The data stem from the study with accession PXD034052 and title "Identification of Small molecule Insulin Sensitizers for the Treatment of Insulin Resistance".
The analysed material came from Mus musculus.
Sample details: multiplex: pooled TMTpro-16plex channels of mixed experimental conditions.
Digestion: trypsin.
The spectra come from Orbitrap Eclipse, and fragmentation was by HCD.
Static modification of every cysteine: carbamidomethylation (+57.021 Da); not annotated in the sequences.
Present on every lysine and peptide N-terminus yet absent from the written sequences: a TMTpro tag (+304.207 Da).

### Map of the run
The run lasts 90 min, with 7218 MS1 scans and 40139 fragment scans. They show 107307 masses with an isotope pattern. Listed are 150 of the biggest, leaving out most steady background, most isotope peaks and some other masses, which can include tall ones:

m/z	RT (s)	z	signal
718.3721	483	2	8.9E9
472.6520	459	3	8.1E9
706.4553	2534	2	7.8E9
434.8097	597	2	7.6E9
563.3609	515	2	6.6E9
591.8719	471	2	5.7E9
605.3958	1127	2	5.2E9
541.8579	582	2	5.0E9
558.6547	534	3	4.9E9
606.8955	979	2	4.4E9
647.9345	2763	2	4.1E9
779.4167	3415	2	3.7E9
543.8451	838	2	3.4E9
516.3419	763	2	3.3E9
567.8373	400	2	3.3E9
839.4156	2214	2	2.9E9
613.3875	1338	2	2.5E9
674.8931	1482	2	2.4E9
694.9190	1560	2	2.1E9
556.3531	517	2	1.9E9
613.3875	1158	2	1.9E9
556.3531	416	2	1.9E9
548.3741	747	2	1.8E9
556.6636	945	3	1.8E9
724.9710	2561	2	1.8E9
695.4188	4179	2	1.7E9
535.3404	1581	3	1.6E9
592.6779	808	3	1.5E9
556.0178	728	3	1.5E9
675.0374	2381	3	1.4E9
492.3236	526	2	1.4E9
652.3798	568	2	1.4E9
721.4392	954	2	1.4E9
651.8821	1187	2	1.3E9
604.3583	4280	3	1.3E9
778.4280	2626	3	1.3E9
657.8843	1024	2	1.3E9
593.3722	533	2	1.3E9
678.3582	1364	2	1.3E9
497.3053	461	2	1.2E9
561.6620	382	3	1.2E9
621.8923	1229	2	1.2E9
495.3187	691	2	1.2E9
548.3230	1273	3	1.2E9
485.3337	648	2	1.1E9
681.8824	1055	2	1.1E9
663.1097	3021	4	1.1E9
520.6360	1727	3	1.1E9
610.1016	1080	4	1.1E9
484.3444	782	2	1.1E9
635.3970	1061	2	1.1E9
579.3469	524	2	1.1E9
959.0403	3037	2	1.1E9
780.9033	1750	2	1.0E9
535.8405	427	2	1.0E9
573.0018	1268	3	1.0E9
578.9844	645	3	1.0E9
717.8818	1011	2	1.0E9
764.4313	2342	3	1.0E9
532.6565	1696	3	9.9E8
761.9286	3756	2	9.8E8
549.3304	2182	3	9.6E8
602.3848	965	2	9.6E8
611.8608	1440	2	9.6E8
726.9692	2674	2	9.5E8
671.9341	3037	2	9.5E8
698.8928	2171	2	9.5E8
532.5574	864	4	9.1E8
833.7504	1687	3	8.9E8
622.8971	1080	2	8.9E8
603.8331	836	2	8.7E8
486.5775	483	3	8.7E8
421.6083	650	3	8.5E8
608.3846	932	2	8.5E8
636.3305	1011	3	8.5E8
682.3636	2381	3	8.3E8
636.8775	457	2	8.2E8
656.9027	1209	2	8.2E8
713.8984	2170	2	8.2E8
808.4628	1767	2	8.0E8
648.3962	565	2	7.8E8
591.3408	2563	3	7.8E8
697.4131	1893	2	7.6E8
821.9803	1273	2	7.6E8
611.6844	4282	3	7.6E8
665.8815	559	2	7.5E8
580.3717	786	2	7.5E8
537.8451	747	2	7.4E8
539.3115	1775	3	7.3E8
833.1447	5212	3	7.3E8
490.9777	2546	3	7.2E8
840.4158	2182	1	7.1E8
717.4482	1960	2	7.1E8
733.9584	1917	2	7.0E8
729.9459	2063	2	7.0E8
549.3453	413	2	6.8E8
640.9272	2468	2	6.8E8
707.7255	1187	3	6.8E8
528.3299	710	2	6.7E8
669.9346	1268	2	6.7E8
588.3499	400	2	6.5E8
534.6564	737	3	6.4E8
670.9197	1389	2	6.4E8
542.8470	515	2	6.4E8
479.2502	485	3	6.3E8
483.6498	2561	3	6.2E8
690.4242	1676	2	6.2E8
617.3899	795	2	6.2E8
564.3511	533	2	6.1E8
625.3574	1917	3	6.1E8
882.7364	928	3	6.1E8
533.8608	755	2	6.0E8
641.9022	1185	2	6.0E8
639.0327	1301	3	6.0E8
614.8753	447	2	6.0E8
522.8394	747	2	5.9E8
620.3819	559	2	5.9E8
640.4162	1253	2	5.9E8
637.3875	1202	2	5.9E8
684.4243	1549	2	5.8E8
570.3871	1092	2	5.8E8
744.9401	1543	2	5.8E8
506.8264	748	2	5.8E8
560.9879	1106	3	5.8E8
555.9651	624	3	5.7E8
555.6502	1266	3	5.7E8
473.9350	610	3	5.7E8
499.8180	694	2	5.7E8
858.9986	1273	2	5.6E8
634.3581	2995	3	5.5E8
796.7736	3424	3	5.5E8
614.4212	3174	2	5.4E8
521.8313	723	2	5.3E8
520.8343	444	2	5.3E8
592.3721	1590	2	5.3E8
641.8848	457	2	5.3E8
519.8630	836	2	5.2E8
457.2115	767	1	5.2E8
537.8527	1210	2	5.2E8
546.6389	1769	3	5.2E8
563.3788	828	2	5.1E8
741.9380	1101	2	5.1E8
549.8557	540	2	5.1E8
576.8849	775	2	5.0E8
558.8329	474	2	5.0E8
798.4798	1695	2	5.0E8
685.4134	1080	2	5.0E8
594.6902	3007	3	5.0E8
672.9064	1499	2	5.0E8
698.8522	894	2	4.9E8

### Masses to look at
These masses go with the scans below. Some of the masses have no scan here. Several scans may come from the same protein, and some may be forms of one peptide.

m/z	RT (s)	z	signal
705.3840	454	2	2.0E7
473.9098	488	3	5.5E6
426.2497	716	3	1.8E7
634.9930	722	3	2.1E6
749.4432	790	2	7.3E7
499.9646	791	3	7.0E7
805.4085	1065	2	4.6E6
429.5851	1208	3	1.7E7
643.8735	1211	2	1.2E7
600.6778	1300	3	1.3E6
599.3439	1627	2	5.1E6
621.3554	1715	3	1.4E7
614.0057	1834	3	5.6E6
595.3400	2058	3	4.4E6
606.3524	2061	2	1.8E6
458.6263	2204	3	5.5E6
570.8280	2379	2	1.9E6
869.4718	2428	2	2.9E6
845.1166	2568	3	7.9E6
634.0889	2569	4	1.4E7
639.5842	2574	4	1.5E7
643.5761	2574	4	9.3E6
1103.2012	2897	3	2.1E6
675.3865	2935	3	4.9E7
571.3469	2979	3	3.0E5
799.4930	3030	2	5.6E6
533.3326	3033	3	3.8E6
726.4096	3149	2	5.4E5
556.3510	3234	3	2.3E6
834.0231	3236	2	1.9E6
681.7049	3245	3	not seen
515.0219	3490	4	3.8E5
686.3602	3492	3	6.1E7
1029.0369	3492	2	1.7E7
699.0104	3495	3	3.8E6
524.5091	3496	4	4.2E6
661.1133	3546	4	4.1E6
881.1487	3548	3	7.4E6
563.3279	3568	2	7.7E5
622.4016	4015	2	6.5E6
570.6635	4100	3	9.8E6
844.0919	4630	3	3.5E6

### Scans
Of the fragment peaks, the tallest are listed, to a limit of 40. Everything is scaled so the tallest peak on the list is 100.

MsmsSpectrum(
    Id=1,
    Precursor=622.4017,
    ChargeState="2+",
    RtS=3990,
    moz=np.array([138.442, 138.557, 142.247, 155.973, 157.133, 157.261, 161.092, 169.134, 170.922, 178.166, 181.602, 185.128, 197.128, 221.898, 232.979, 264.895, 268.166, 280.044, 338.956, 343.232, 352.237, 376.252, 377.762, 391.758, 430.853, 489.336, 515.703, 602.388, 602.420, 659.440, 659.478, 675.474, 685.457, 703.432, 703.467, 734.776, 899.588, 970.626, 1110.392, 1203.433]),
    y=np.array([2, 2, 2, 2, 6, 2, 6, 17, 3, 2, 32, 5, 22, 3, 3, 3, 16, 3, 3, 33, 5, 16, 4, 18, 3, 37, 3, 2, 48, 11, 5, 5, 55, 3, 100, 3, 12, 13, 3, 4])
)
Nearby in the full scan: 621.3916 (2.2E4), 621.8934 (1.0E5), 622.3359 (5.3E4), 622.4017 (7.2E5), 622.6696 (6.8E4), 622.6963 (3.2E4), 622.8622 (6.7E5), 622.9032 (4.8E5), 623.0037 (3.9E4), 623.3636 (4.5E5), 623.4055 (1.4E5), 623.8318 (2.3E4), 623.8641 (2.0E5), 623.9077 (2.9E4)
Assigned peaks:
| m/z | ion |
|---|---|
| 703.467 | b4 |
| 685.457 | b4-H2O |
| 602.420 | b3 |
| 489.336 | b2 |
| 197.128 | int(PV) |
| 169.134 | int(PV-CO) |
| 268.166 | int(PVA) |
| 376.252 | b1 |
| 970.626 | b7 |
| 899.588 | b6 |
| 161.092 | y2 |
| 157.133 | int(AI-CO) |
| 185.128 | int(AI) |
| 675.474 | a4 |
Putative peptide: ALLTPVAIAA
ID confidence: 0.99

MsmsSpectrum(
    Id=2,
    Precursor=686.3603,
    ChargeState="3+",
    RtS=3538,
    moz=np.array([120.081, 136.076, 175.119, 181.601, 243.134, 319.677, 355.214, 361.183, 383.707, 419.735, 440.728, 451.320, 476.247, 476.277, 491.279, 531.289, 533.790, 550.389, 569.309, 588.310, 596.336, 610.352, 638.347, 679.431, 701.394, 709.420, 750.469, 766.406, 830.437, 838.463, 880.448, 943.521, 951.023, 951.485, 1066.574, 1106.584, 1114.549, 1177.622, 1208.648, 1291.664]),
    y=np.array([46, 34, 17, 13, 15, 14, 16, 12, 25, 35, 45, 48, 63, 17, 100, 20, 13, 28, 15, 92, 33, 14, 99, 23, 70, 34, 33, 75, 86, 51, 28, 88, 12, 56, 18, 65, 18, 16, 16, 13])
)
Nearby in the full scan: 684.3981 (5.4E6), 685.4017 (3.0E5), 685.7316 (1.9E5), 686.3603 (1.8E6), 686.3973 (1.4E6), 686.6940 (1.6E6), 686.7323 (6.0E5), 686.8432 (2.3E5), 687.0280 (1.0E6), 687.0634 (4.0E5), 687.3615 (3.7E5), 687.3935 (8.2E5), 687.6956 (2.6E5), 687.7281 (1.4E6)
Assigned peaks:
| m/z | ion |
|---|---|
| 491.279 | b2 |
| 638.347 | b3 |
| 588.310 | y6 |
| 943.521 | y9 |
| 830.437 | y8 |
| 766.406 | b4 |
| 701.394 | y7 |
| 1106.584 | y10 |
| 951.485 | b6 |
| 120.081 | immonium F |
| 136.076 | immonium Y |
| 880.448 | b5 |
| 531.289 | y5 |
| 1114.549 | b7 |
| 175.119 | y1 |
| 1177.622 | y11 |
| 243.134 | int(LE) |
| 610.352 | a3 |
| 1291.664 | y12 |
| 361.183 | y3 |
Putative peptide: DAFQNAYLELGGLGER
ID confidence: 0.99

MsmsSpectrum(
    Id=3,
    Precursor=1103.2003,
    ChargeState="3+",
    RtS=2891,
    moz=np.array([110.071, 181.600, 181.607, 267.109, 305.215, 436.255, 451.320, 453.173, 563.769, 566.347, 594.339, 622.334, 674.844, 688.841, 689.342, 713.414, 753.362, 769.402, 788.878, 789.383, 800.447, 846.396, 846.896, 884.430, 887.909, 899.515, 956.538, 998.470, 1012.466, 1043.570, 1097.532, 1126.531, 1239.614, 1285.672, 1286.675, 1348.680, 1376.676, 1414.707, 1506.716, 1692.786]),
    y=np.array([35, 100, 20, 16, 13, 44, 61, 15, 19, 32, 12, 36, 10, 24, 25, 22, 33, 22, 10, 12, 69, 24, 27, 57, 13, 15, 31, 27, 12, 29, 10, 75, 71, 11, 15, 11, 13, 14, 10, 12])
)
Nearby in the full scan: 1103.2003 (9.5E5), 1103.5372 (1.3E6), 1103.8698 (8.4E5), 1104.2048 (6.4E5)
Assigned peaks:
| m/z | ion |
|---|---|
| 1126.531 | b6 |
| 1239.614 | b7 |
| 800.447 | y4 |
| 451.320 | y1 |
| 884.430 | b4 |
| 436.255 | b1 |
| 622.334 | b2 |
| 110.071 | immonium H |
| 753.362 | b9²⁺ |
| 566.347 | y2 |
| 956.538 | y6 |
| 1043.570 | y7 |
| 998.470 | b5 |
| 846.896 | b11²⁺ M+1 |
| 689.342 | b8²⁺ M+1 |
| 688.841 | b8²⁺ |
| 846.396 | b11²⁺ |
| 713.414 | y3 |
| 769.402 | b3 |
| 267.109 | int(HE) |
| 453.173 | int(HEAD) |
| 899.515 | y5 |
| 1286.675 | y9 M+1 |
| 1414.707 | y10 |
| 1376.676 | b8 |
| 305.215 | tag ion |
| 887.909 | b12-H2O²⁺ |
| 789.383 | b10²⁺ M+1 |
| 594.339 | a2 |
| 1285.672 | y9 |
| 1348.680 | a8 |
| 788.878 | b10²⁺ |
| 1097.532 | prec-NH3³⁺ |
Putative peptide: MWFDNQIHEADTTENQSGVSFDK
ID confidence: 0.99

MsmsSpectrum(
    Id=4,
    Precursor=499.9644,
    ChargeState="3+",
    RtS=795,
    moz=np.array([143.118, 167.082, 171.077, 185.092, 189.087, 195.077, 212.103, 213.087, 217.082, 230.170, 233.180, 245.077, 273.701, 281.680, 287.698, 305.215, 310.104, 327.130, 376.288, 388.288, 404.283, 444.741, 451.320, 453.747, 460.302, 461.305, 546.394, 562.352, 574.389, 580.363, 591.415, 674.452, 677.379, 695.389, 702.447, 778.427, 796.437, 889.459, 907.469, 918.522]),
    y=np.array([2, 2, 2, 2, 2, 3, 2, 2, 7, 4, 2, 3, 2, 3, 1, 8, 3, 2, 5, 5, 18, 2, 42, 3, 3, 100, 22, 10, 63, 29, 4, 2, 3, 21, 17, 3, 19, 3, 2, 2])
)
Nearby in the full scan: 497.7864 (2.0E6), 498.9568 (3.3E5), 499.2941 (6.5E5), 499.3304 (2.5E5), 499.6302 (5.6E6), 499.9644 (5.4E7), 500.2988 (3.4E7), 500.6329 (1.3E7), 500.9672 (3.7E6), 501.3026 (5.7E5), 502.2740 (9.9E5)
Assigned peaks:
| m/z | ion |
|---|---|
| 461.305 | b2 |
| 574.389 | b3 |
| 451.320 | y1 |
| 580.363 | y2 |
| 546.394 | a3 |
| 695.389 | y3 |
| 796.437 | y4 |
| 404.283 | b1 |
| 702.447 | b4 |
| 562.352 | y2-H2O |
| 305.215 | tag ion |
| 217.082 | int(TD) |
| 376.288 | a1 |
| 453.747 | y5-H2O²⁺ |
| 281.680 | y2-H2O²⁺ |
| 778.427 | y4-H2O |
| 245.077 | int(DE) |
| 677.379 | y3-H2O |
| 907.469 | y5-NH3 |
| 674.452 | a4 |
| 189.087 | int(TD-CO) |
| 918.522 | b6 |
Putative peptide: VGIQTDEK
ID confidence: 0.99

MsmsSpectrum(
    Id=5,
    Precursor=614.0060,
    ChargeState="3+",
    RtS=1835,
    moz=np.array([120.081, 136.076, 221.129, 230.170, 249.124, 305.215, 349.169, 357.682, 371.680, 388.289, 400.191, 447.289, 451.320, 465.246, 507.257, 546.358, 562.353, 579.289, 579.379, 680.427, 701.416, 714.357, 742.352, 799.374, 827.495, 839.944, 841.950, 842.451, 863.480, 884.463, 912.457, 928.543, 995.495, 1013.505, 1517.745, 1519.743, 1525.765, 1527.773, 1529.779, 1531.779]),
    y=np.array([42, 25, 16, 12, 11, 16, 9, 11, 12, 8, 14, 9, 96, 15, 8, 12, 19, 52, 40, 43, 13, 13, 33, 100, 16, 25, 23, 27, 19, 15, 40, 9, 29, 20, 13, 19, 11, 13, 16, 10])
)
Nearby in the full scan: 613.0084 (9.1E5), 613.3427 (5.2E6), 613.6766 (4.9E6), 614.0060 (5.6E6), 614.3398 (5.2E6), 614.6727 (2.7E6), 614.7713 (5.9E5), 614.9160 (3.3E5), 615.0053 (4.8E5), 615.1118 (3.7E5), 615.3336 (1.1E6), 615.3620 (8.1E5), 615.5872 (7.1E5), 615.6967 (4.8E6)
Assigned peaks:
| m/z | ion |
|---|---|
| 799.374 | b4 |
| 451.320 | y1 |
| 579.289 | b2 |
| 680.427 | y3 |
| 120.081 | immonium F |
| 579.379 | y2 |
| 912.457 | b5 |
| 742.352 | b3 |
| 995.495 | b6-H2O |
| 136.076 | immonium Y |
| 1013.505 | b6 |
| 562.353 | y2-NH3 |
| 827.495 | y4 |
| 221.129 | int(TF-CO) |
| 305.215 | tag ion |
| 465.246 | b1 |
| 884.463 | a5 |
| 714.357 | a3 |
| 249.124 | int(TF) |
| 928.543 | y5 |
Putative peptide: CNYGLTFTQK
ID confidence: 0.99

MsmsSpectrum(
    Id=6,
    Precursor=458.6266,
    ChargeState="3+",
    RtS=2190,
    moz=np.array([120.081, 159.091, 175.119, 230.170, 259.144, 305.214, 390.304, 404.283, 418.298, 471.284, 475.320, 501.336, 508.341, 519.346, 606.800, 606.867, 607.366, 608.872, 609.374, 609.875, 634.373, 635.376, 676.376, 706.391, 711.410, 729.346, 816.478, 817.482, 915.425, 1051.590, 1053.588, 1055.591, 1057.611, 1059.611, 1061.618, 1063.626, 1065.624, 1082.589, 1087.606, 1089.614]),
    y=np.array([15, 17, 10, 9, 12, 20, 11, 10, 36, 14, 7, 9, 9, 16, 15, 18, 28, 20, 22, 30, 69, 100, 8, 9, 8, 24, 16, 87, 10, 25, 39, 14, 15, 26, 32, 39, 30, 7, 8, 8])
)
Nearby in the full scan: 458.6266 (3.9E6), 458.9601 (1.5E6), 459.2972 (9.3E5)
Assigned peaks: no assignments
Putative peptide: no reliable match

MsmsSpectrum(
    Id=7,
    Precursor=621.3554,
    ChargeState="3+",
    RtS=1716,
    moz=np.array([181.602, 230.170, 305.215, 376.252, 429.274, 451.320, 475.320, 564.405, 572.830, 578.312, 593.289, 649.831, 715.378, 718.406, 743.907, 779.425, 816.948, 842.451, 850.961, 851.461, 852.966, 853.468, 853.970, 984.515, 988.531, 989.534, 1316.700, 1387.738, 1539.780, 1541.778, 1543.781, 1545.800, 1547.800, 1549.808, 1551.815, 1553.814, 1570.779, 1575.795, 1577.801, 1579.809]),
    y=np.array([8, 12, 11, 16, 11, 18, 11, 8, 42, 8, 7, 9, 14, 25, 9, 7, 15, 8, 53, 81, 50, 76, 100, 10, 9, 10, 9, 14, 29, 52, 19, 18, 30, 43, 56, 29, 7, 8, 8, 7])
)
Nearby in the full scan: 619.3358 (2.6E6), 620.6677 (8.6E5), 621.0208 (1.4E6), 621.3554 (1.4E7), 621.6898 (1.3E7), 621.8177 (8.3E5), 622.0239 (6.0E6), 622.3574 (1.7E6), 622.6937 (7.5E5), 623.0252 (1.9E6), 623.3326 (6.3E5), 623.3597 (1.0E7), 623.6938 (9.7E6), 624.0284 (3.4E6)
Assigned peaks:
| m/z | ion |
|---|---|
| 572.830 | y8²⁺ |
| 718.406 | b5 |
| 451.320 | y1 |
| 376.252 | b1 |
| 1387.738 | y11 |
| 305.215 | tag ion |
| 475.320 | b2 |
| 1316.700 | y10 |
| 743.907 | y12²⁺ |
| 564.405 | y2 |
Putative peptide: AVAGDASESALLK and a sodium ion in place of a proton (+21.982 Da), position not fixed by the fragments
ID confidence: 0.90

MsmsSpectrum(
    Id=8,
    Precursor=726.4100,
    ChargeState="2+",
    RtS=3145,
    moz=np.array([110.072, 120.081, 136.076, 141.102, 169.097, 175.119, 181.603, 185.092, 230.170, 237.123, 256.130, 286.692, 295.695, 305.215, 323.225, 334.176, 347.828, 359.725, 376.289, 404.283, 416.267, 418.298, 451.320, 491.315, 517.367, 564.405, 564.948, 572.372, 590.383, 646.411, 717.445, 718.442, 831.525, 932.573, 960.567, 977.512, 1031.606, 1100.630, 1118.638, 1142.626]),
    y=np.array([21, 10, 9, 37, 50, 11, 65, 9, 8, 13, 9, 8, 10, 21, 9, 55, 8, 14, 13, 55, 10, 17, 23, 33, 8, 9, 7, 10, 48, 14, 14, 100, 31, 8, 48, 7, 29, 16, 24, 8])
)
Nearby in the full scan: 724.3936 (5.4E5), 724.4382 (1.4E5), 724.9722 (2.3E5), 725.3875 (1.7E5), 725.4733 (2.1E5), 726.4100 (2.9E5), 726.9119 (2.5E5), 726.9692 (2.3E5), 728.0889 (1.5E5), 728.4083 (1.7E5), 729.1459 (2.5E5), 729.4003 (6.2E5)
Assigned peaks:
| m/z | ion |
|---|---|
| 718.442 | b4 |
| 334.176 | y3 |
| 404.283 | b1 |
| 169.097 | int(PA) |
| 590.383 | b3 |
| 960.567 | b6 |
| 141.102 | int(PA-CO) |
| 491.315 | b2 |
| 831.525 | b5 |
| 1031.606 | b7 |
| 1118.638 | b8 |
| 305.215 | tag ion |
| 1100.630 | b8-H2O |
| 376.289 | a1 |
| 237.123 | y2 |
| 572.372 | b3-H2O |
| 120.081 | immonium F |
| 256.130 | int(ASP) |
| 185.092 | int(SP) |
| 932.573 | a6 |
Putative peptide: VSVQLEASPAF
ID confidence: 0.99

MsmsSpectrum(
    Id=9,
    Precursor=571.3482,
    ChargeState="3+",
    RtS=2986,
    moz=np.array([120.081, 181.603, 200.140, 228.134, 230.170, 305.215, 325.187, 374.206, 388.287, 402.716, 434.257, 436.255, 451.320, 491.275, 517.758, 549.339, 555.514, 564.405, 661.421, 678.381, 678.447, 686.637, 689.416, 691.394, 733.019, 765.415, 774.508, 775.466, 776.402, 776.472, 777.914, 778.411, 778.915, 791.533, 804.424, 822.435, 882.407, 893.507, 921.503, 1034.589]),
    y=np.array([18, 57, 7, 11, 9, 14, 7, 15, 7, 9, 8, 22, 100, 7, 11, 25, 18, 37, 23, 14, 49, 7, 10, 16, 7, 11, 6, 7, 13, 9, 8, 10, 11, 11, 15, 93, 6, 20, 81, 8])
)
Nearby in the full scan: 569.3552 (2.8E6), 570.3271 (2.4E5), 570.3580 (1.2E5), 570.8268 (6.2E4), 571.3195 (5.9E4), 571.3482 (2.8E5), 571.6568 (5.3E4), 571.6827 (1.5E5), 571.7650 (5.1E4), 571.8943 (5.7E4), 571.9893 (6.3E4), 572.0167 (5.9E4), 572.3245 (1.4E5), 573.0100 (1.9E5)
Assigned peaks:
| m/z | ion |
|---|---|
| 451.320 | y1 |
| 822.435 | b5 |
| 921.503 | b6 |
| 678.447 | y3 |
| 564.405 | y2 |
| 549.339 | b2 |
| 661.421 | y3-NH3 |
| 436.255 | b1 |
| 893.507 | a6 |
| 804.424 | b5-H2O |
| 678.381 | b3 |
| 305.215 | tag ion |
| 791.533 | y4 |
| 228.134 | int(IN) |
| 765.415 | b4 |
| 1034.589 | b7 |
| 200.140 | int(IN-CO) |
| 774.508 | y4-NH3 |
Putative peptide: MIESGVINLK
ID confidence: 0.99

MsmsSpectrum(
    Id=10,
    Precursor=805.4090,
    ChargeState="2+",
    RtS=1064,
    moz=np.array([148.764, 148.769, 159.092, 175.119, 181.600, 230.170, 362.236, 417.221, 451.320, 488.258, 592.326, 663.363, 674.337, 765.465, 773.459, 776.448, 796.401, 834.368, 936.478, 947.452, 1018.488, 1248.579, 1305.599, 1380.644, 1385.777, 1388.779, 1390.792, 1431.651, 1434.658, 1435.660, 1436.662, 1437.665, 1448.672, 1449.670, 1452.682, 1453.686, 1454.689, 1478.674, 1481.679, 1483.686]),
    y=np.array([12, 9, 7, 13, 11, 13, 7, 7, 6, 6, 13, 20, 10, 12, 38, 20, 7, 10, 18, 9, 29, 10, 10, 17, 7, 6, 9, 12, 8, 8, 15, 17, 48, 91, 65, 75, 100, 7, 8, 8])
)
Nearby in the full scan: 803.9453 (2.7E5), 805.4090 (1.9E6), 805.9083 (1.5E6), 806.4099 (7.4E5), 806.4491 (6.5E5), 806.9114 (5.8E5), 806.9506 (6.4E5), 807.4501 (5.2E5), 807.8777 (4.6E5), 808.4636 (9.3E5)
Assigned peaks:
| m/z | ion |
|---|---|
| 1018.488 | y9 |
| 663.363 | b4 |
| 776.448 | b5 |
| 936.478 | b6 |
| 175.119 | y1 |
| 592.326 | b3 |
| 834.368 | y7 |
| 674.337 | y6 |
| 1248.579 | y11 |
| 947.452 | y8 |
| 796.401 | prec-H2O²⁺ |
| 362.236 | b1 |
| 417.221 | y4 |
| 159.092 | immonium W |
| 488.258 | y5 |
Putative peptide: GTEALCWAGGQR
ID confidence: 0.99

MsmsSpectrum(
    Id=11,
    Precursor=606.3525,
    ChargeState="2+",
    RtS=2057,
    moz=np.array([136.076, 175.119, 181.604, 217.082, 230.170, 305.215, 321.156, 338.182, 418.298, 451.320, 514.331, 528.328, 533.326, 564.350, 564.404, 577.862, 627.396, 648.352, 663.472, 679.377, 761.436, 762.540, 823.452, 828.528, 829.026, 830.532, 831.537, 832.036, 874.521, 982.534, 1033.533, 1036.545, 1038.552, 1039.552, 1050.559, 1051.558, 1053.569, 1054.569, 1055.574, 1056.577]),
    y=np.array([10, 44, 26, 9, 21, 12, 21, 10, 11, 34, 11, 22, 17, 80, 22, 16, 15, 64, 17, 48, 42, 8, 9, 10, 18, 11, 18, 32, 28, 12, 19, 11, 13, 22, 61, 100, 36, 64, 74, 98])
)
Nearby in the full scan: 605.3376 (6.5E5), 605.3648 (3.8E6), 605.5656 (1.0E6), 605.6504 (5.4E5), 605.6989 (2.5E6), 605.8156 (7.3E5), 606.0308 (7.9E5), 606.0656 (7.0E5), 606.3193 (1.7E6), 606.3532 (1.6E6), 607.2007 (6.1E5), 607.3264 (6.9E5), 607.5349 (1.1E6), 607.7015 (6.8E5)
Assigned peaks:
| m/z | ion |
|---|---|
| 564.350 | y4 |
| 648.352 | b3 |
| 679.377 | y5 |
| 175.119 | y1 |
| 761.436 | b4 |
| 874.521 | b5 |
| 321.156 | y2-NH3 |
| 533.326 | b2 |
| 305.215 | tag ion |
| 418.298 | b1 |
| 136.076 | immonium Y |
| 338.182 | y2 |
Putative peptide: LDDIIYR
ID confidence: 0.99

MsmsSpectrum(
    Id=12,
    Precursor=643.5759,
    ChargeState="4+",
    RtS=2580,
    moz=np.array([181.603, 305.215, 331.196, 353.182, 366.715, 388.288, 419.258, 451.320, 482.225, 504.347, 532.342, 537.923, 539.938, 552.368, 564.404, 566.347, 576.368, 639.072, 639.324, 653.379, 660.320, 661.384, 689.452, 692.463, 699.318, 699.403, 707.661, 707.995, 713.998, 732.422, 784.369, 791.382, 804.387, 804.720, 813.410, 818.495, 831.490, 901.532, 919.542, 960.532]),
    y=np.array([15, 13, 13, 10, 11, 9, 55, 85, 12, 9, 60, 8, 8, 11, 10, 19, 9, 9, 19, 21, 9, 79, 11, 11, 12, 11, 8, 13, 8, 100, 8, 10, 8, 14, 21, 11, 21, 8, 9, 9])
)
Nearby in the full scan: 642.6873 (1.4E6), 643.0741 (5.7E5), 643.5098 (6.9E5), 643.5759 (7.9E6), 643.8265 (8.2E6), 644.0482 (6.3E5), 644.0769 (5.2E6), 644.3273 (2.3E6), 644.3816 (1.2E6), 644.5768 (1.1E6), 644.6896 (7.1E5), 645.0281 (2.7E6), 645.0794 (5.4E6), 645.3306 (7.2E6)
Assigned peaks: no assignments
Putative peptide: unassigned

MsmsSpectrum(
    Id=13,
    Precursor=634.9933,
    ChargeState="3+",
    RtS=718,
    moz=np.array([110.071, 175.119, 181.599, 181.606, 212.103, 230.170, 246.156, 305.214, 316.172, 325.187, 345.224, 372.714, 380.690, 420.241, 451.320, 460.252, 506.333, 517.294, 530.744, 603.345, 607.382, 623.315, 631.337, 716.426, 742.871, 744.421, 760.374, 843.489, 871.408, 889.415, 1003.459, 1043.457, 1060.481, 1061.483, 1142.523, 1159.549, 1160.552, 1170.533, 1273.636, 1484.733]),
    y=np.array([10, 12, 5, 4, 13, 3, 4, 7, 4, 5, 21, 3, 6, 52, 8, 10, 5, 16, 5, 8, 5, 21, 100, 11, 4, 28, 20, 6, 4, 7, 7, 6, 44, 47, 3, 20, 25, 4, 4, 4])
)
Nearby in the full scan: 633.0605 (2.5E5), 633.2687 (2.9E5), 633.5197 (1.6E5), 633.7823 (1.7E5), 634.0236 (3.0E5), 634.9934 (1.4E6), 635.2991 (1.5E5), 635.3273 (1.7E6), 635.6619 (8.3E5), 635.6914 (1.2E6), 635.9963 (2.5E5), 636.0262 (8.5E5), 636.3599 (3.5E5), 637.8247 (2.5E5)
Assigned peaks:
| m/z | ion |
|---|---|
| 631.337 | b3 |
| 420.241 | b1 |
| 1061.483 | y9 M+1 |
| 1060.481 | y9 |
| 744.421 | b4 |
| 1160.552 | y10 M+1 |
| 623.315 | y5 |
| 345.224 | y3 |
| 760.374 | y6 |
| 1159.549 | y10 |
| 517.294 | b2 |
| 212.103 | int(PN) |
| 175.119 | y1 |
| 716.426 | a4 |
| 460.252 | y4 |
| 110.071 | immonium H |
| 603.345 | a3 |
| 1003.459 | y8 |
| 305.214 | tag ion |
| 889.415 | y7 |
| 1043.457 | y9-NH3 |
| 380.690 | y6²⁺ |
| 843.489 | b5 |
| 530.744 | y9²⁺ |
| 325.187 | int(PNI) |
| 871.408 | y7-H2O |
| 246.156 | y2 |
| 1142.523 | y10-NH3 |
Putative peptide: DPNIVGNEHYDVAR
ID confidence: 0.99

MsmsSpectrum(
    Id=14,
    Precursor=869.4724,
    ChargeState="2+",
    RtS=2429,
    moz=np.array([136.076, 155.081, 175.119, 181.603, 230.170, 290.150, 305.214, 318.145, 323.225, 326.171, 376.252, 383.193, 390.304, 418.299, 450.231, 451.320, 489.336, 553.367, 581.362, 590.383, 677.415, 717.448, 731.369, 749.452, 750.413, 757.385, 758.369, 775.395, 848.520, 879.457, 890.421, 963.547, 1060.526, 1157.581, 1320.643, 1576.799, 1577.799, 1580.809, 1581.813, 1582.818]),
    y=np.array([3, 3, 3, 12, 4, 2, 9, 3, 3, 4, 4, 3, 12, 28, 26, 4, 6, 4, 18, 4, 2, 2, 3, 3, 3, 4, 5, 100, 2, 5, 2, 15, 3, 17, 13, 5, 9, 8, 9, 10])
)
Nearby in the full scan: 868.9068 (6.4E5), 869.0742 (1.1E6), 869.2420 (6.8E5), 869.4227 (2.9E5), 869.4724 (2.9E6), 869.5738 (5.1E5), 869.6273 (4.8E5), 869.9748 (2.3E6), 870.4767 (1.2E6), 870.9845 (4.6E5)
Assigned peaks:
| m/z | ion |
|---|---|
| 775.395 | y7 |
| 418.299 | b1 |
| 450.231 | y4 |
| 581.362 | b2 |
| 1157.581 | y11 |
| 963.547 | b6 |
| 1320.643 | y12 |
| 390.304 | a1 |
| 305.214 | tag ion |
| 758.369 | y7-NH3 |
| 757.385 | y7-H2O |
| 326.171 | int(DPL) |
| 553.367 | a2 |
| 136.076 | immonium Y |
| 175.119 | y1 |
| 383.193 | int(PAVD) |
| 749.452 | b4 |
| 1060.526 | y10 |
| 848.520 | b5 |
| 890.421 | y8 |
Putative peptide: IYPAVDPLDSTSR
ID confidence: 0.99

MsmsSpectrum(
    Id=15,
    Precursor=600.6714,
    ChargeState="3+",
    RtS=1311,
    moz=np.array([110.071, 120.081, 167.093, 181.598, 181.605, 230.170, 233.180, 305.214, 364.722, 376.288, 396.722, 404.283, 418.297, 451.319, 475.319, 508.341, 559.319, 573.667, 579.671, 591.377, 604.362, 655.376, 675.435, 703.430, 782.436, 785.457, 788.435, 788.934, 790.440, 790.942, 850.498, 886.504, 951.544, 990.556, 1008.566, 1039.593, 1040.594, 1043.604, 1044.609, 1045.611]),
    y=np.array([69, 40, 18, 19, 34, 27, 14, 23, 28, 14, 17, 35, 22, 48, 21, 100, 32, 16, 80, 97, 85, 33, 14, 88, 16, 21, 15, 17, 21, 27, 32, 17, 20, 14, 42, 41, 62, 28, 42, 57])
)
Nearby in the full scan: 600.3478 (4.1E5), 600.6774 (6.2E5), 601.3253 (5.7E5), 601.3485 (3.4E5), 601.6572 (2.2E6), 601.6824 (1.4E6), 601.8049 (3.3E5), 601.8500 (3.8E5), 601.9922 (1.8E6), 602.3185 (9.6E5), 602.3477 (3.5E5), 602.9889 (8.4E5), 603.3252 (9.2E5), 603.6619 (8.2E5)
Assigned peaks:
| m/z | ion |
|---|---|
| 508.341 | y2 |
| 591.377 | y3-CH4SO |
| 703.430 | b4 |
| 604.362 | b3 |
| 110.071 | immonium H |
| 451.319 | y1 |
| 1008.566 | b7 |
| 120.081 | immonium F |
| 404.283 | b1 |
| 655.376 | y3 |
| 850.498 | b5 |
| 364.722 | y4-CH4SO²⁺ |
| 305.214 | tag ion |
| 785.457 | y5-CH4SO |
| 475.319 | b2 |
| 951.544 | b6 |
| 396.722 | y4²⁺ |
| 886.504 | y6-CH4SO |
| 990.556 | b7-H2O |
| 675.435 | a4 |
| 376.288 | a1 |
Putative peptide: VAEVFTGHM[+15.9949]GK
ID confidence: 0.99

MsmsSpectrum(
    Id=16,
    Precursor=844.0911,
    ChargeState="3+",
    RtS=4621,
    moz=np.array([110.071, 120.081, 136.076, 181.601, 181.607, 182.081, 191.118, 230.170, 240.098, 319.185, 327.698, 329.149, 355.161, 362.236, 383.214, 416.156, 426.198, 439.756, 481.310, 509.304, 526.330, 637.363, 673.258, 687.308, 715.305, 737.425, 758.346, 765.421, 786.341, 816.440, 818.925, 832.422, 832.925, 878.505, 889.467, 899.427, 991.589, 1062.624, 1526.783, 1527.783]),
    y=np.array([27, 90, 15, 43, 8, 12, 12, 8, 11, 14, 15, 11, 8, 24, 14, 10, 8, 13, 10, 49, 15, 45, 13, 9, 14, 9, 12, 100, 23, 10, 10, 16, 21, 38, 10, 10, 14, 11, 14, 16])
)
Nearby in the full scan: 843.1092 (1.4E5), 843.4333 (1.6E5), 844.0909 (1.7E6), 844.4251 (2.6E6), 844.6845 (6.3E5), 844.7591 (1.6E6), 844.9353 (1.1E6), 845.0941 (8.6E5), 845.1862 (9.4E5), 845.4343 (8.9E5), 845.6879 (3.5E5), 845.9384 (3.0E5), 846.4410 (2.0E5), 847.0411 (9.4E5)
Assigned peaks:
| m/z | ion |
|---|---|
| 765.421 | b4 |
| 120.081 | immonium F |
| 509.304 | b2 |
| 637.363 | b3 |
| 878.505 | b5 |
| 110.071 | immonium H |
| 362.236 | b1 |
| 832.925 | b12²⁺ M+1 |
| 1527.783 | b11 M+1 |
| 832.422 | b12²⁺ |
| 136.076 | immonium Y |
| 1526.783 | b11 |
| 991.589 | b6 |
| 182.081 | y1 |
| 329.149 | y2 |
| 1062.624 | b7 |
| 481.310 | a2 |
| 416.156 | int(YDH) |
| 737.425 | a4 |
| 355.161 | int(PEQ) |
| 426.198 | int(PEQA) |
Putative peptide: GFQQILAGEYDHLPEQAFY
ID confidence: 0.99

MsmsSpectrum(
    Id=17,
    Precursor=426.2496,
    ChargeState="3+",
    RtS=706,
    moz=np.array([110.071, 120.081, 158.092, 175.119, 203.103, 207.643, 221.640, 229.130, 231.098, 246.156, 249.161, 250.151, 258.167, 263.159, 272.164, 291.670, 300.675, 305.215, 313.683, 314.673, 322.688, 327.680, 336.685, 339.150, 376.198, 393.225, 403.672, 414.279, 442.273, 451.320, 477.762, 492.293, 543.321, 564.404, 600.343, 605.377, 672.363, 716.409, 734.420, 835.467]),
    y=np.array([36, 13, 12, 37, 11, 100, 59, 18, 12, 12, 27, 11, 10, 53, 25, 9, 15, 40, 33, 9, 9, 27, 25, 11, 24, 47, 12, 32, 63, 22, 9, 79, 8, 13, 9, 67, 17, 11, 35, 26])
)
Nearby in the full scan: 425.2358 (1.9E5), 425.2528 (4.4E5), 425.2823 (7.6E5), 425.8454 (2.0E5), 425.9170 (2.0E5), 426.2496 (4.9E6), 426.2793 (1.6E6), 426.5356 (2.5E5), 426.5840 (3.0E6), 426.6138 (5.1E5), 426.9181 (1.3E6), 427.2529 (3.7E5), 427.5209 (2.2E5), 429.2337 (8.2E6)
Assigned peaks:
| m/z | ion |
|---|---|
| 492.293 | y4 |
| 605.377 | y5 |
| 442.273 | b1 |
| 221.640 | b1²⁺ |
| 263.159 | b2-H2O²⁺ |
| 393.225 | y3 |
| 305.215 | tag ion |
| 175.119 | y1 |
| 110.071 | immonium H |
| 734.420 | y6 |
| 414.279 | a1 |
| 327.680 | b3-H2O²⁺ |
| 835.467 | y7 |
| 336.685 | b3²⁺ |
| 272.164 | b2²⁺ |
| 376.198 | y3-NH3 |
| 229.130 | y2-NH3 |
| 672.363 | b3 |
| 120.081 | immonium F |
| 231.098 | int(TE) |
| 246.156 | y2 |
| 158.092 | y1-NH3 |
| 203.103 | int(TE-CO) |
| 716.409 | y6-H2O |
| 543.321 | b2 |
Putative peptide: HTEIVFAR
ID confidence: 0.99

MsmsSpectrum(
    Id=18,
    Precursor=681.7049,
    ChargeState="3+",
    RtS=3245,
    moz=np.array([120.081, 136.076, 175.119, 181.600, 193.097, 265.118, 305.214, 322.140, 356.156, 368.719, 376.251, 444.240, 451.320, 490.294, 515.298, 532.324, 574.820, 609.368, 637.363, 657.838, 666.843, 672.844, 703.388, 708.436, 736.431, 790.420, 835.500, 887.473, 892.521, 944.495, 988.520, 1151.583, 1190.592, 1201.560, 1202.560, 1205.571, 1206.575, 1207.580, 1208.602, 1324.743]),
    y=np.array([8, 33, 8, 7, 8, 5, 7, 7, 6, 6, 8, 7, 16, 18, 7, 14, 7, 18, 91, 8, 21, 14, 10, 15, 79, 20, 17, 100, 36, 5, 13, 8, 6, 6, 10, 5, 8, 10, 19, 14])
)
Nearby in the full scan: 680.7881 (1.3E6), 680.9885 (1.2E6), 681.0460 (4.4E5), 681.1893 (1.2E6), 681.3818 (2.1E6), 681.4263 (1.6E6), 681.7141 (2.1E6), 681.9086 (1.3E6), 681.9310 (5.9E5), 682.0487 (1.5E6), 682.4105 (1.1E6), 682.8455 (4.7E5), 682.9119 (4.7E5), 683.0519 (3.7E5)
Assigned peaks:
| m/z | ion |
|---|---|
| 887.473 | y8 |
| 637.363 | b4 |
| 736.431 | b5 |
| 892.521 | b7 |
| 136.076 | immonium Y |
| 790.420 | y7 |
| 1208.602 | y11 |
| 609.368 | a4 |
| 490.294 | b3 |
| 835.500 | b6 |
| 708.436 | a5 |
| 532.324 | y4 |
| 988.520 | y9 |
| 703.388 | y6 |
| 376.251 | b1 |
| 120.081 | immonium F |
| 175.119 | y1 |
| 1151.583 | y10 |
| 444.240 | y8²⁺ |
| 305.214 | tag ion |
| 515.298 | y4-NH3 |
| 322.140 | int(GYT) |
| 1190.592 | y11-H2O |
| 356.156 | int(PSGN) |
| 265.118 | int(YT) |
Putative peptide: AGGFVVGYTPSGNPIFR
ID confidence: 0.99

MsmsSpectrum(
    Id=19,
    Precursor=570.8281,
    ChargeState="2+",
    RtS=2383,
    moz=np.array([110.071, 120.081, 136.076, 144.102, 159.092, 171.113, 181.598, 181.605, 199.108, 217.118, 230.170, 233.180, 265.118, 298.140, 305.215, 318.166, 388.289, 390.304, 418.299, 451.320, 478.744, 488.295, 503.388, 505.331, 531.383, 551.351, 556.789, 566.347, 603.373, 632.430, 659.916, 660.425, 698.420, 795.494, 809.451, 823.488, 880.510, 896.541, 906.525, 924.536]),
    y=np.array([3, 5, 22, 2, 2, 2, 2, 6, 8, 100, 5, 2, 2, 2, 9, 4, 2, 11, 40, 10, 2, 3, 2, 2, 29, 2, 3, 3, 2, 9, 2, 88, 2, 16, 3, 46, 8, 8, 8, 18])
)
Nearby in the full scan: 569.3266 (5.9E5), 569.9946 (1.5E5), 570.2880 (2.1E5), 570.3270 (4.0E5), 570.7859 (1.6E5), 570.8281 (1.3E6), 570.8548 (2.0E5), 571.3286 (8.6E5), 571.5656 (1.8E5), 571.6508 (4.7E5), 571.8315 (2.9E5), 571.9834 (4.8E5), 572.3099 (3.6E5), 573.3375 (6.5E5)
Assigned peaks:
| m/z | ion |
|---|---|
| 217.118 | y2 |
| 660.425 | b3 |
| 823.488 | b4 |
| 418.299 | b1 |
| 531.383 | b2 |
| 136.076 | immonium Y |
| 924.536 | b5 |
| 795.494 | a4 |
| 390.304 | a1 |
| 305.215 | tag ion |
| 632.430 | a3 |
| 906.525 | b5-H2O |
| 199.108 | y2-H2O |
| 896.541 | a5 |
| 318.166 | y3 |
| 265.118 | int(YT) |
| 503.388 | a2 |
Putative peptide: LLEYTPT
ID confidence: 0.90
Runners-up: IIEYTPT (confidence 0.05)

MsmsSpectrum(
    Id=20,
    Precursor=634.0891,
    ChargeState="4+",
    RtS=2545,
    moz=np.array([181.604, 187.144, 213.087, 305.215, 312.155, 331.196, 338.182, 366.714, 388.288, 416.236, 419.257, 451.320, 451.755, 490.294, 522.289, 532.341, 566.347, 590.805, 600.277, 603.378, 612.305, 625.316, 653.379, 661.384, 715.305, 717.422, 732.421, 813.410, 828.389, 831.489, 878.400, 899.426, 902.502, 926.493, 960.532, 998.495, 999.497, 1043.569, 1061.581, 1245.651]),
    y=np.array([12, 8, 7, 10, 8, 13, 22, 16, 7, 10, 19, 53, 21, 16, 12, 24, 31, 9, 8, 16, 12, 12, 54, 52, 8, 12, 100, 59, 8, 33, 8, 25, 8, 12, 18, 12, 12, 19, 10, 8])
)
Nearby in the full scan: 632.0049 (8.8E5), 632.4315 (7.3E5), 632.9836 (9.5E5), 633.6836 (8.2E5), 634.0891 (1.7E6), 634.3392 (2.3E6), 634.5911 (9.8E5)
Assigned peaks:
| m/z | ion |
|---|---|
| 732.421 | b4 |
| 813.410 | y4 |
| 653.379 | y3 |
| 451.320 | y1 |
| 661.384 | b3 |
| 831.489 | b5 |
| 566.347 | y2 |
| 532.341 | b2 |
| 1043.569 | b7-H2O |
| 419.257 | b1 |
| 960.532 | b6 |
| 926.493 | y5 |
| 305.215 | tag ion |
| 1061.581 | b7 |
Putative peptide: NLEAVETLGSTSTICSDK
ID confidence: 0.99

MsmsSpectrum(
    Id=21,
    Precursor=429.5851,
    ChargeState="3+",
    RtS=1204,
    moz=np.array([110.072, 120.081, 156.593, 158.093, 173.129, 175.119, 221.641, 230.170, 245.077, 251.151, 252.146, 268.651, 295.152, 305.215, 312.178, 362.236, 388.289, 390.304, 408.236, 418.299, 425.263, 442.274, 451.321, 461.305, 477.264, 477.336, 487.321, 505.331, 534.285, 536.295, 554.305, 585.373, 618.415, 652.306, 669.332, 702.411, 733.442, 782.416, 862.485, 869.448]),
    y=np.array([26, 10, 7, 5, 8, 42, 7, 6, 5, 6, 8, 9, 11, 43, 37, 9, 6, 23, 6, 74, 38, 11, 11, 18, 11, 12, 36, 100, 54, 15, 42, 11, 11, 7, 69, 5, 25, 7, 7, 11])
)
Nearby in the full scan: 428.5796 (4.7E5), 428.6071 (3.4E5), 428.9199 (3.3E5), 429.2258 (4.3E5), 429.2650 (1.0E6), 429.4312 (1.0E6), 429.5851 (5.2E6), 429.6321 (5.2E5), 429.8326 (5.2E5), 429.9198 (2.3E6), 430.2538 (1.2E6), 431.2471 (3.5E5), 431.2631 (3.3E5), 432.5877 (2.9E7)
Assigned peaks:
| m/z | ion |
|---|---|
| 505.331 | b2 |
| 418.299 | b1 |
| 669.332 | y5 |
| 305.215 | tag ion |
| 554.305 | y4 |
| 175.119 | y1 |
| 425.263 | y3 |
| 312.178 | y2 |
| 487.321 | b2-H2O |
| 110.072 | immonium H |
| 733.442 | b4 |
| 390.304 | a1 |
| 536.295 | y4-H2O |
| 477.336 | a2 |
| 295.152 | y2-NH3 |
| 869.448 | y7 |
| 618.415 | b3 |
| 268.651 | y4-H2O²⁺ |
| 652.306 | y5-NH3 |
| 782.416 | y6 |
| 156.593 | y2²⁺ |
| 862.485 | b5 |
| 408.236 | y3-NH3 |
| 251.151 | int(LH) |
| 158.093 | y1-NH3 |
| 245.077 | int(DE) |
Putative peptide: LSLDELHR
ID confidence: 0.99

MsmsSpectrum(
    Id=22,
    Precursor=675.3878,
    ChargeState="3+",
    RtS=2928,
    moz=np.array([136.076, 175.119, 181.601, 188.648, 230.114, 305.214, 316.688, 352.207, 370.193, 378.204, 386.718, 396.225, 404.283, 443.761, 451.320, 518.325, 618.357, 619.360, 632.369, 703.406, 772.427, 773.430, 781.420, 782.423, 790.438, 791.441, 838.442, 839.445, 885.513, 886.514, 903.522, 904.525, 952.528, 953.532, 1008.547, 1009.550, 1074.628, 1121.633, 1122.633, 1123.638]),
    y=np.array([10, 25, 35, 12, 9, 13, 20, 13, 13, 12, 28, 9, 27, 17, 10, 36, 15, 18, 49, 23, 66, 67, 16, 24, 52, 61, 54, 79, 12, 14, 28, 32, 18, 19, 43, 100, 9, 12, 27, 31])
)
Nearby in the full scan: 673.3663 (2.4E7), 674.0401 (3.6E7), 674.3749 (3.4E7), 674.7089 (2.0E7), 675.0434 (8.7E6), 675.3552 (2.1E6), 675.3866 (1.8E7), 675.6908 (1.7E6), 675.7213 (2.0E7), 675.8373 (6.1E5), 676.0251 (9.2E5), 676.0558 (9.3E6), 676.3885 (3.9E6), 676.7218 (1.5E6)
Assigned peaks:
| m/z | ion |
|---|---|
| 772.427 | b5-H2O |
| 838.442 | y7 |
| 790.438 | b5 |
| 632.369 | b3 |
| 1008.547 | y9 |
| 518.325 | b2 |
| 904.525 | b6 M+1 |
| 903.522 | b6 |
| 404.283 | b1 |
| 175.119 | y1 |
| 703.406 | b4 |
| 781.420 | y6 |
| 618.357 | y5 |
| 305.214 | tag ion |
| 885.513 | b6-H2O |
| 1121.633 | y10 |
| 136.076 | immonium Y |
| 230.114 | int(TQ) |
Putative peptide: VNNASLIGLGYTQTLR
ID confidence: 0.99

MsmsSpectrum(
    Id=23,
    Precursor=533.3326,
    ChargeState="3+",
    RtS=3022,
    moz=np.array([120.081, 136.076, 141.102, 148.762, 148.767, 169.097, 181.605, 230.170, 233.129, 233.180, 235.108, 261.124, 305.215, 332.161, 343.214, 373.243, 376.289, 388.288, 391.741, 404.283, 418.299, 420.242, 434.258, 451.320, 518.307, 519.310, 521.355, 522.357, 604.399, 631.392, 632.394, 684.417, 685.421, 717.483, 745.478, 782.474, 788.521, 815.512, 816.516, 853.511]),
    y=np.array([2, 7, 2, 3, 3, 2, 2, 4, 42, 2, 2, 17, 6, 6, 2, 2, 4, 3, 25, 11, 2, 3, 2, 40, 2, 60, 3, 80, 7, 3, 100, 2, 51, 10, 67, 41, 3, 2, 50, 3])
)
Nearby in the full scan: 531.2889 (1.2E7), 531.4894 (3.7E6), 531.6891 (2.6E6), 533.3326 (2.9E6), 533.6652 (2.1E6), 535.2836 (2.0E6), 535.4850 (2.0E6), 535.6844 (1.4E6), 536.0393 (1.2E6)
Assigned peaks:
| m/z | ion |
|---|---|
| 632.394 | b3 |
| 522.357 | y2 |
| 745.478 | b4 |
| 519.310 | b2 |
| 685.421 | y3 |
| 816.516 | b5 |
| 233.129 | int(PY-CO) |
| 782.474 | y4 |
| 451.320 | y1 |
| 391.741 | y4²⁺ |
| 261.124 | int(PY) |
| 404.283 | b1 |
| 717.483 | a4 |
| 136.076 | immonium Y |
| 604.399 | a3 |
| 332.161 | int(APY) |
| 305.215 | tag ion |
| 376.289 | a1 |
| 788.521 | a5 |
| 853.511 | y5 |
| 343.214 | y3²⁺ |
| 141.102 | int(AP-CO) |
| 169.097 | int(AP) |
| 235.108 | int(YA) |
Putative peptide: VDLLAPYAK
ID confidence: 0.99

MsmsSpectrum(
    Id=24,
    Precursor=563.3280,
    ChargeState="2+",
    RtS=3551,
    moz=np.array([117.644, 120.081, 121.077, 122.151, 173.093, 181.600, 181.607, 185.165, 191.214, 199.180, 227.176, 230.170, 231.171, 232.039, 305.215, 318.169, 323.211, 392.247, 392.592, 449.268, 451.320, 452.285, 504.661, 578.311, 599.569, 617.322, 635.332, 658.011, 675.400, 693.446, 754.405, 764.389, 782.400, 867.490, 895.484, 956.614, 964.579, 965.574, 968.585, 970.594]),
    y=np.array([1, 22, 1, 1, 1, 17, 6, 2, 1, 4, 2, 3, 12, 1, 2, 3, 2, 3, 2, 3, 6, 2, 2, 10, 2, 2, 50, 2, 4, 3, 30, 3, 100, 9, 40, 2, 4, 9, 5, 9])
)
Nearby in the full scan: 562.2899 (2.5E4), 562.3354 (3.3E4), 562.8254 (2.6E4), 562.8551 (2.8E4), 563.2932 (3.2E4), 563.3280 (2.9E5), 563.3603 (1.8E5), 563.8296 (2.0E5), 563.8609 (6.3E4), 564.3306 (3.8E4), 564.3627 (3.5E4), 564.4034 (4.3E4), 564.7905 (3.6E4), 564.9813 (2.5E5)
Assigned peaks:
| m/z | ion |
|---|---|
| 782.400 | b5 |
| 635.332 | b4 |
| 895.484 | b6 |
| 754.405 | a5 |
| 120.081 | immonium F |
| 231.171 | y2 |
| 578.311 | b3 |
| 867.490 | a6 |
| 199.180 | int(LL-CO) |
| 764.389 | b5-H2O |
| 392.247 | b1 |
| 449.268 | b2 |
| 617.322 | b4-H2O |
| 305.215 | tag ion |
| 227.176 | int(LL) |
Putative peptide: SGEGFLLV
ID confidence: 0.99

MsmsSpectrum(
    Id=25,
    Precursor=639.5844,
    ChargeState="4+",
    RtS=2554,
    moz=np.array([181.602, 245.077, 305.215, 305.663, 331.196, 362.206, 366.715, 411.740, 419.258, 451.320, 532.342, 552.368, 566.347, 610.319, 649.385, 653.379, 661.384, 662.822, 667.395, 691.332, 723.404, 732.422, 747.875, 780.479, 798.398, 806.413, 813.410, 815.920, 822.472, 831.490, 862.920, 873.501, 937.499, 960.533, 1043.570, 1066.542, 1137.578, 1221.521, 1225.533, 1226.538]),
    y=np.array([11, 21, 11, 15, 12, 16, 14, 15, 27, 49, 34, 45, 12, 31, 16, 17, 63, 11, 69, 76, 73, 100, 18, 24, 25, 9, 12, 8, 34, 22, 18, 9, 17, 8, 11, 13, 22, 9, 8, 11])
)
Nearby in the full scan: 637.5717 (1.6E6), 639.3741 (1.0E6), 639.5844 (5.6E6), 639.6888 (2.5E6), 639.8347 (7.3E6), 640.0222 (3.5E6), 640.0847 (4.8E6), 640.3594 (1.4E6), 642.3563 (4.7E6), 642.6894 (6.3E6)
Assigned peaks: no assignments
Putative peptide: unassigned

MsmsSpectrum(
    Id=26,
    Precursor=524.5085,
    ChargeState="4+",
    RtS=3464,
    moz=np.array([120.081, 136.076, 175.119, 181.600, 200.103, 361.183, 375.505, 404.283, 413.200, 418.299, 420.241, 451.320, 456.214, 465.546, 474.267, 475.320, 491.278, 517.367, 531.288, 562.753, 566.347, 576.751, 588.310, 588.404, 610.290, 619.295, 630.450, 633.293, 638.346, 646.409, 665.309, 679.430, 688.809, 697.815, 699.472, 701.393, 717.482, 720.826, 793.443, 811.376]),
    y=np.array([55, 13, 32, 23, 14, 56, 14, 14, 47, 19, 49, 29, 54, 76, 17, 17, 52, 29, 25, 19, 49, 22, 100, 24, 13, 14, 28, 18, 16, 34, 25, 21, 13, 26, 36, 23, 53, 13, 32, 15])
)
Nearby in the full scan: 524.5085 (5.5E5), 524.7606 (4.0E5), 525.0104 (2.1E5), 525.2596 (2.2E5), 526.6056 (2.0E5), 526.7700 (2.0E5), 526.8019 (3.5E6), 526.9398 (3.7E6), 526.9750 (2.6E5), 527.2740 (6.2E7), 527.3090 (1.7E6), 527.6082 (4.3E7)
Against scan 2, the neutral mass is about 37.95 Da heavier. The peaks in common include scan 2's b2, b3, y1, y3, y5, y6 and y7.
Assigned peaks:
| m/z | ion |
|---|---|
| 588.310 | y6 |
| 361.183 | y3 |
| 120.081 | immonium F |
| 491.278 | b2 |
| 420.241 | b1 |
| 175.119 | y1 |
| 531.288 | y5 |
| 665.309 | y12²⁺ |
| 701.393 | y7 |
| 474.267 | y4 |
| 638.346 | b3 |
| 136.076 | immonium Y |
| 720.826 | y13-NH3²⁺ |
Putative peptide: DAFQNAYLELGGLGER and a calcium ion in place of two protons (+37.947 Da), position not fixed by the fragments
ID confidence: 0.90

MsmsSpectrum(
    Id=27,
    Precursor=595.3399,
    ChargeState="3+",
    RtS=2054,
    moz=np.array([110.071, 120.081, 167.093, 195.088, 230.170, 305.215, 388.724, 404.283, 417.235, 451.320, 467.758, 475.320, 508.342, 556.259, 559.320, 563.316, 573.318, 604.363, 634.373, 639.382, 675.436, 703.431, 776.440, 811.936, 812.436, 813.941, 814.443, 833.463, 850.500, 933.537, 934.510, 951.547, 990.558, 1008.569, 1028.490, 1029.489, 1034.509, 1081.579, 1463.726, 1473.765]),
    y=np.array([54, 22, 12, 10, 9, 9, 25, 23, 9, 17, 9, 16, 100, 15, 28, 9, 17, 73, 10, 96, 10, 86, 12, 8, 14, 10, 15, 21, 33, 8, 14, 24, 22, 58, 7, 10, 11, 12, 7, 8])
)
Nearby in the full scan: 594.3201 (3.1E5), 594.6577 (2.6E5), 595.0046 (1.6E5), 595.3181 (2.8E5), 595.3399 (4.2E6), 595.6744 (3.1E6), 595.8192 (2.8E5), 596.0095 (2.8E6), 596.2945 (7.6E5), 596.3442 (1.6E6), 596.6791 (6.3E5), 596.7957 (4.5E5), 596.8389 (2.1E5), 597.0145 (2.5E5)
Against scan 15, the neutral mass is about 15.99 Da lighter. Shared peaks include scan 15's b2, b3, b4, b5, b6, b7, y1 and y2. Moved by the same mass, divided by the ion's charge: scan 15's y3 to 639.382, y4²⁺ to 388.724.
Assigned peaks:
| m/z | ion |
|---|---|
| 508.342 | y2 |
| 639.382 | y3 |
| 703.431 | b4 |
| 604.363 | b3 |
| 1008.569 | b7 |
| 110.071 | immonium H |
| 850.500 | b5 |
| 388.724 | y4²⁺ |
| 951.547 | b6 |
| 404.283 | b1 |
| 120.081 | immonium F |
| 990.558 | b7-H2O |
| 833.463 | y5 |
| 451.320 | y1 |
| 573.318 | b8²⁺ |
| 475.320 | b2 |
| 934.510 | y6 |
| 776.440 | y4 |
| 1081.579 | y7 |
| 167.093 | int(GH-CO) |
| 195.088 | int(GH) |
| 675.436 | a4 |
| 467.758 | y6²⁺ |
| 417.235 | y5²⁺ |
| 305.215 | tag ion |
| 933.537 | b6-H2O |
Putative peptide: VAEVFTGHMGK
ID confidence: 0.99

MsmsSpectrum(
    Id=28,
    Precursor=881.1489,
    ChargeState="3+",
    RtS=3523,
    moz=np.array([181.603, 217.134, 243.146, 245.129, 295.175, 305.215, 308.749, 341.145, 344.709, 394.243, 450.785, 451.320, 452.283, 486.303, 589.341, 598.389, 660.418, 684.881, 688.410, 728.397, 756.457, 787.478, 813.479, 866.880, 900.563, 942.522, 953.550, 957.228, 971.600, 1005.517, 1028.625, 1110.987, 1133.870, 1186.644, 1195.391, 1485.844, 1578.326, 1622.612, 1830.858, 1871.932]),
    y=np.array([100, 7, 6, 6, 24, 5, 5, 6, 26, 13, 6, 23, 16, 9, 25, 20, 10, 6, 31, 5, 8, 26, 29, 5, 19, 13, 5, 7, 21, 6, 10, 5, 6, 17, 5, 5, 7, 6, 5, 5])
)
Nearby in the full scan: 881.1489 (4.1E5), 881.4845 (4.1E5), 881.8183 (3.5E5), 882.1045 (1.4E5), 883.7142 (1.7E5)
Assigned peaks:
| m/z | ion |
|---|---|
| 688.410 | b3 |
| 813.479 | y5 |
| 344.709 | b3²⁺ |
| 787.478 | b4 |
| 589.341 | b2 |
| 295.175 | b2²⁺ |
| 451.320 | y1 |
| 971.600 | b6 |
| 598.389 | y2 |
| 900.563 | b5 |
| 1186.644 | y8 |
| 452.283 | b1 |
| 394.243 | b4²⁺ |
| 942.522 | y6 |
| 1028.625 | b7 |
| 660.418 | a3 |
| 486.303 | b6²⁺ |
| 756.457 | y4 |
| 217.134 | int(PF-CO) |
| 341.145 | int(PQD) |
| 245.129 | int(PF) |
| 450.785 | b5²⁺ |
| 684.881 | b10²⁺ |
| 728.397 | b11²⁺ |
| 305.215 | tag ion |
Putative peptide: FHVVIAGPQDSPFEGGTFK
ID confidence: 0.99

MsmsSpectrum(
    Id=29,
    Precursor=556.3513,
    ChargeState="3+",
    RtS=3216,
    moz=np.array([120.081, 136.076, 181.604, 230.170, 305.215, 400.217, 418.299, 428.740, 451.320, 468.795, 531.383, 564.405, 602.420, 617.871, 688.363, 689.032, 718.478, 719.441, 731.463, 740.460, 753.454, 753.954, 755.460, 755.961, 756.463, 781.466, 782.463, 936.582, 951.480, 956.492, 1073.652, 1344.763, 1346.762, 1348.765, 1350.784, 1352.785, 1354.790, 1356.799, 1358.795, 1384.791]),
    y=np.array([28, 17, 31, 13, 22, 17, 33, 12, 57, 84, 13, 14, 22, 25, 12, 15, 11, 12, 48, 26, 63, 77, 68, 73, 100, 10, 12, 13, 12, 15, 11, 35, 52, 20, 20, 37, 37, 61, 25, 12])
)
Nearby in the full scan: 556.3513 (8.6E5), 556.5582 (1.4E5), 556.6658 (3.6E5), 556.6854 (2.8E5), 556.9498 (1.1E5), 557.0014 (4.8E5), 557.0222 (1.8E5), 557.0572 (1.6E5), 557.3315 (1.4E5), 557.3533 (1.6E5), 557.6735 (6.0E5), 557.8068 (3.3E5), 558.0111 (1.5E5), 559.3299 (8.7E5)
Assigned peaks: no assignments
Putative peptide: no confident match

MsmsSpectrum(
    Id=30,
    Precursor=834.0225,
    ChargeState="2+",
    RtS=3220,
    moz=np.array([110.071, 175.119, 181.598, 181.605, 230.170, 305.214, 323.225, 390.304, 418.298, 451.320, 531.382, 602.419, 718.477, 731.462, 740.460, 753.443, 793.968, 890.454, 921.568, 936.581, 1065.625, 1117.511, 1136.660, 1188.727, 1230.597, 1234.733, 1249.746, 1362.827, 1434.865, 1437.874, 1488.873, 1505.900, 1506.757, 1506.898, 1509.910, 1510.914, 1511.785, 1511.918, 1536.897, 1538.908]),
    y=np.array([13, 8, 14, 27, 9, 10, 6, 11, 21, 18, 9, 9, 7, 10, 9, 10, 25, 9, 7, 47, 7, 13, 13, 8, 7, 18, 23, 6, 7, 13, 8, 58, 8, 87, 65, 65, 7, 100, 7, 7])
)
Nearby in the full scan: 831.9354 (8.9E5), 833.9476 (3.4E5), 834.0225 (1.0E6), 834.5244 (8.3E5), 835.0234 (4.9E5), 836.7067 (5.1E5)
Assigned peaks:
| m/z | ion |
|---|---|
| 1249.746 | y9 |
| 418.298 | b1 |
| 451.320 | y1 |
| 1136.660 | y8 |
| 390.304 | a1 |
| 305.214 | tag ion |
| 753.443 | b4 |
| 602.419 | b3 |
| 531.382 | b2 |
| 718.477 | y4 |
| 1065.625 | y7 |
Putative peptide: LLAEPVPGIK plus a sodium ion in place of a proton (+21.982 Da), site not determined
ID confidence: 0.90

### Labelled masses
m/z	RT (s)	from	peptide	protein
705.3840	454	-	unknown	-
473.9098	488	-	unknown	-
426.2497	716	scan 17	HTEIVFAR	Atp1a1 (or a close relative)
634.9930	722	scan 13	DPNIVGNEHYDVAR	Atp5f1b
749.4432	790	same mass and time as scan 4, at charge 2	VGIQTDEK	Gsr
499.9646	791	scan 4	VGIQTDEK	Gsr
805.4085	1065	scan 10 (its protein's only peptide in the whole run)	GTEALCWAGGQR	Utp4 (rests on one peptide)
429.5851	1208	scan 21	LSLDELHR	Atp1a1
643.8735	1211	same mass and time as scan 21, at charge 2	LSLDELHR	Atp1a1
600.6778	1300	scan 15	VAEVFTGHM[+15.9949]GK	Atp5f1b
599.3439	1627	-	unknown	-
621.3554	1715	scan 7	AVAGDASESALLK + a sodium ion in place of a proton (+21.982 Da) (site open)	Atp1a1
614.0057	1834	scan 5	CNYGLTFTQK	Vdac3
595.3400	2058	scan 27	VAEVFTGHMGK	Atp5f1b
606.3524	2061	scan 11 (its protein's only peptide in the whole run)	LDDIIYR	Hycc1 (or a close relative) (rests on one peptide)
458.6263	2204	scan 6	unknown	-
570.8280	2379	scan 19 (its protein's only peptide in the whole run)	LLEYTPT	Gsk3b (or a close relative) (rests on one peptide)
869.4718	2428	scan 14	IYPAVDPLDSTSR	Atp5f1b
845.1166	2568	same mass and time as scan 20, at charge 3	NLEAVETLGSTSTICSDK	Atp1a1 (or a close relative)
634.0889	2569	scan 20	NLEAVETLGSTSTICSDK	Atp1a1 (or a close relative)
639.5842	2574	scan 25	unknown	-
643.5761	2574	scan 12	unknown	-
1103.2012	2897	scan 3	MWFDNQIHEADTTENQSGVSFDK	Atp1a1
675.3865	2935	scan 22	VNNASLIGLGYTQTLR	Vdac3
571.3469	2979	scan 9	MIESGVINLK	Atp5f1b
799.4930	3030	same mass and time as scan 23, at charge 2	VDLLAPYAK	Atp5f1b
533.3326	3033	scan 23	VDLLAPYAK	Atp5f1b
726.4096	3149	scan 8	VSVQLEASPAF	A2M of Bos taurus, a contaminant
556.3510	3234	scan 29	unknown	-
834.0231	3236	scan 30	LLAEPVPGIK plus a sodium ion in place of a proton (+21.982 Da), site not determined	Ube2n
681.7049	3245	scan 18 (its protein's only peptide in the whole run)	AGGFVVGYTPSGNPIFR	Xpo5 (rests on one peptide)
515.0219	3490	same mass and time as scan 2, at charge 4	DAFQNAYLELGGLGER	Atp1a1
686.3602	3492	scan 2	DAFQNAYLELGGLGER	Atp1a1
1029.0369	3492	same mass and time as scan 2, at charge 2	DAFQNAYLELGGLGER	Atp1a1
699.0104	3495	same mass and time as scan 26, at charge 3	DAFQNAYLELGGLGER + a calcium ion in place of two protons (+37.947 Da) (site open)	Atp1a1
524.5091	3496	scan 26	DAFQNAYLELGGLGER, carrying a calcium ion in place of two protons (+37.947 Da) at an undetermined site	Atp1a1
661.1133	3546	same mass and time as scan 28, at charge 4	FHVVIAGPQDSPFEGGTFK	Ube2n
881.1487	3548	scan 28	FHVVIAGPQDSPFEGGTFK	Ube2n
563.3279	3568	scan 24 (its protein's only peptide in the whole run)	SGEGFLLV	Ralb (rests on one peptide)
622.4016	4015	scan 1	ALLTPVAIAA	Gsr
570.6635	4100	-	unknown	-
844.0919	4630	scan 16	GFQQILAGEYDHLPEQAFY	Atp5f1b

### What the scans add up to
- Scans 1 and 4: 2 peptides of Glutathione reductase, mitochondrial (Gsr, P47791). These scans cover residues 325-332 and 358-367 of its 500 residues.
- Scans 2, 3, 7, 17, 20, 21 and 26: 6 peptides of Sodium/potassium-transporting ATPase subunit alpha-1 (Atp1a1, Q8VDN2). These scans cover residues 46-53, 360-377, 391-413, 446-458, 536-551 and 685-692 of its 1023 residues. 2 of the peptides could also come from a close relative.
- Scans 5 and 22: 2 peptides of Non-selective voltage-gated ion channel VDAC3 (Vdac3, Q60931). These scans cover residues 65-74 and 237-252 of its 283 residues.
- Scans 9, 13, 14, 15, 16, 23 and 27: 6 peptides of ATP synthase F(1) complex catalytic subunit beta, mitochondrial (Atp5f1b, P56480). These scans cover residues 190-198, 250-259, 394-406, 409-422, 470-480 and 490-508 of its 529 residues.
- Scans 28 and 30: 2 peptides of Ubiquitin-conjugating enzyme E2 N (Ube2n, P61089). These scans cover residues 15-24 and 35-53 of its 152 residues.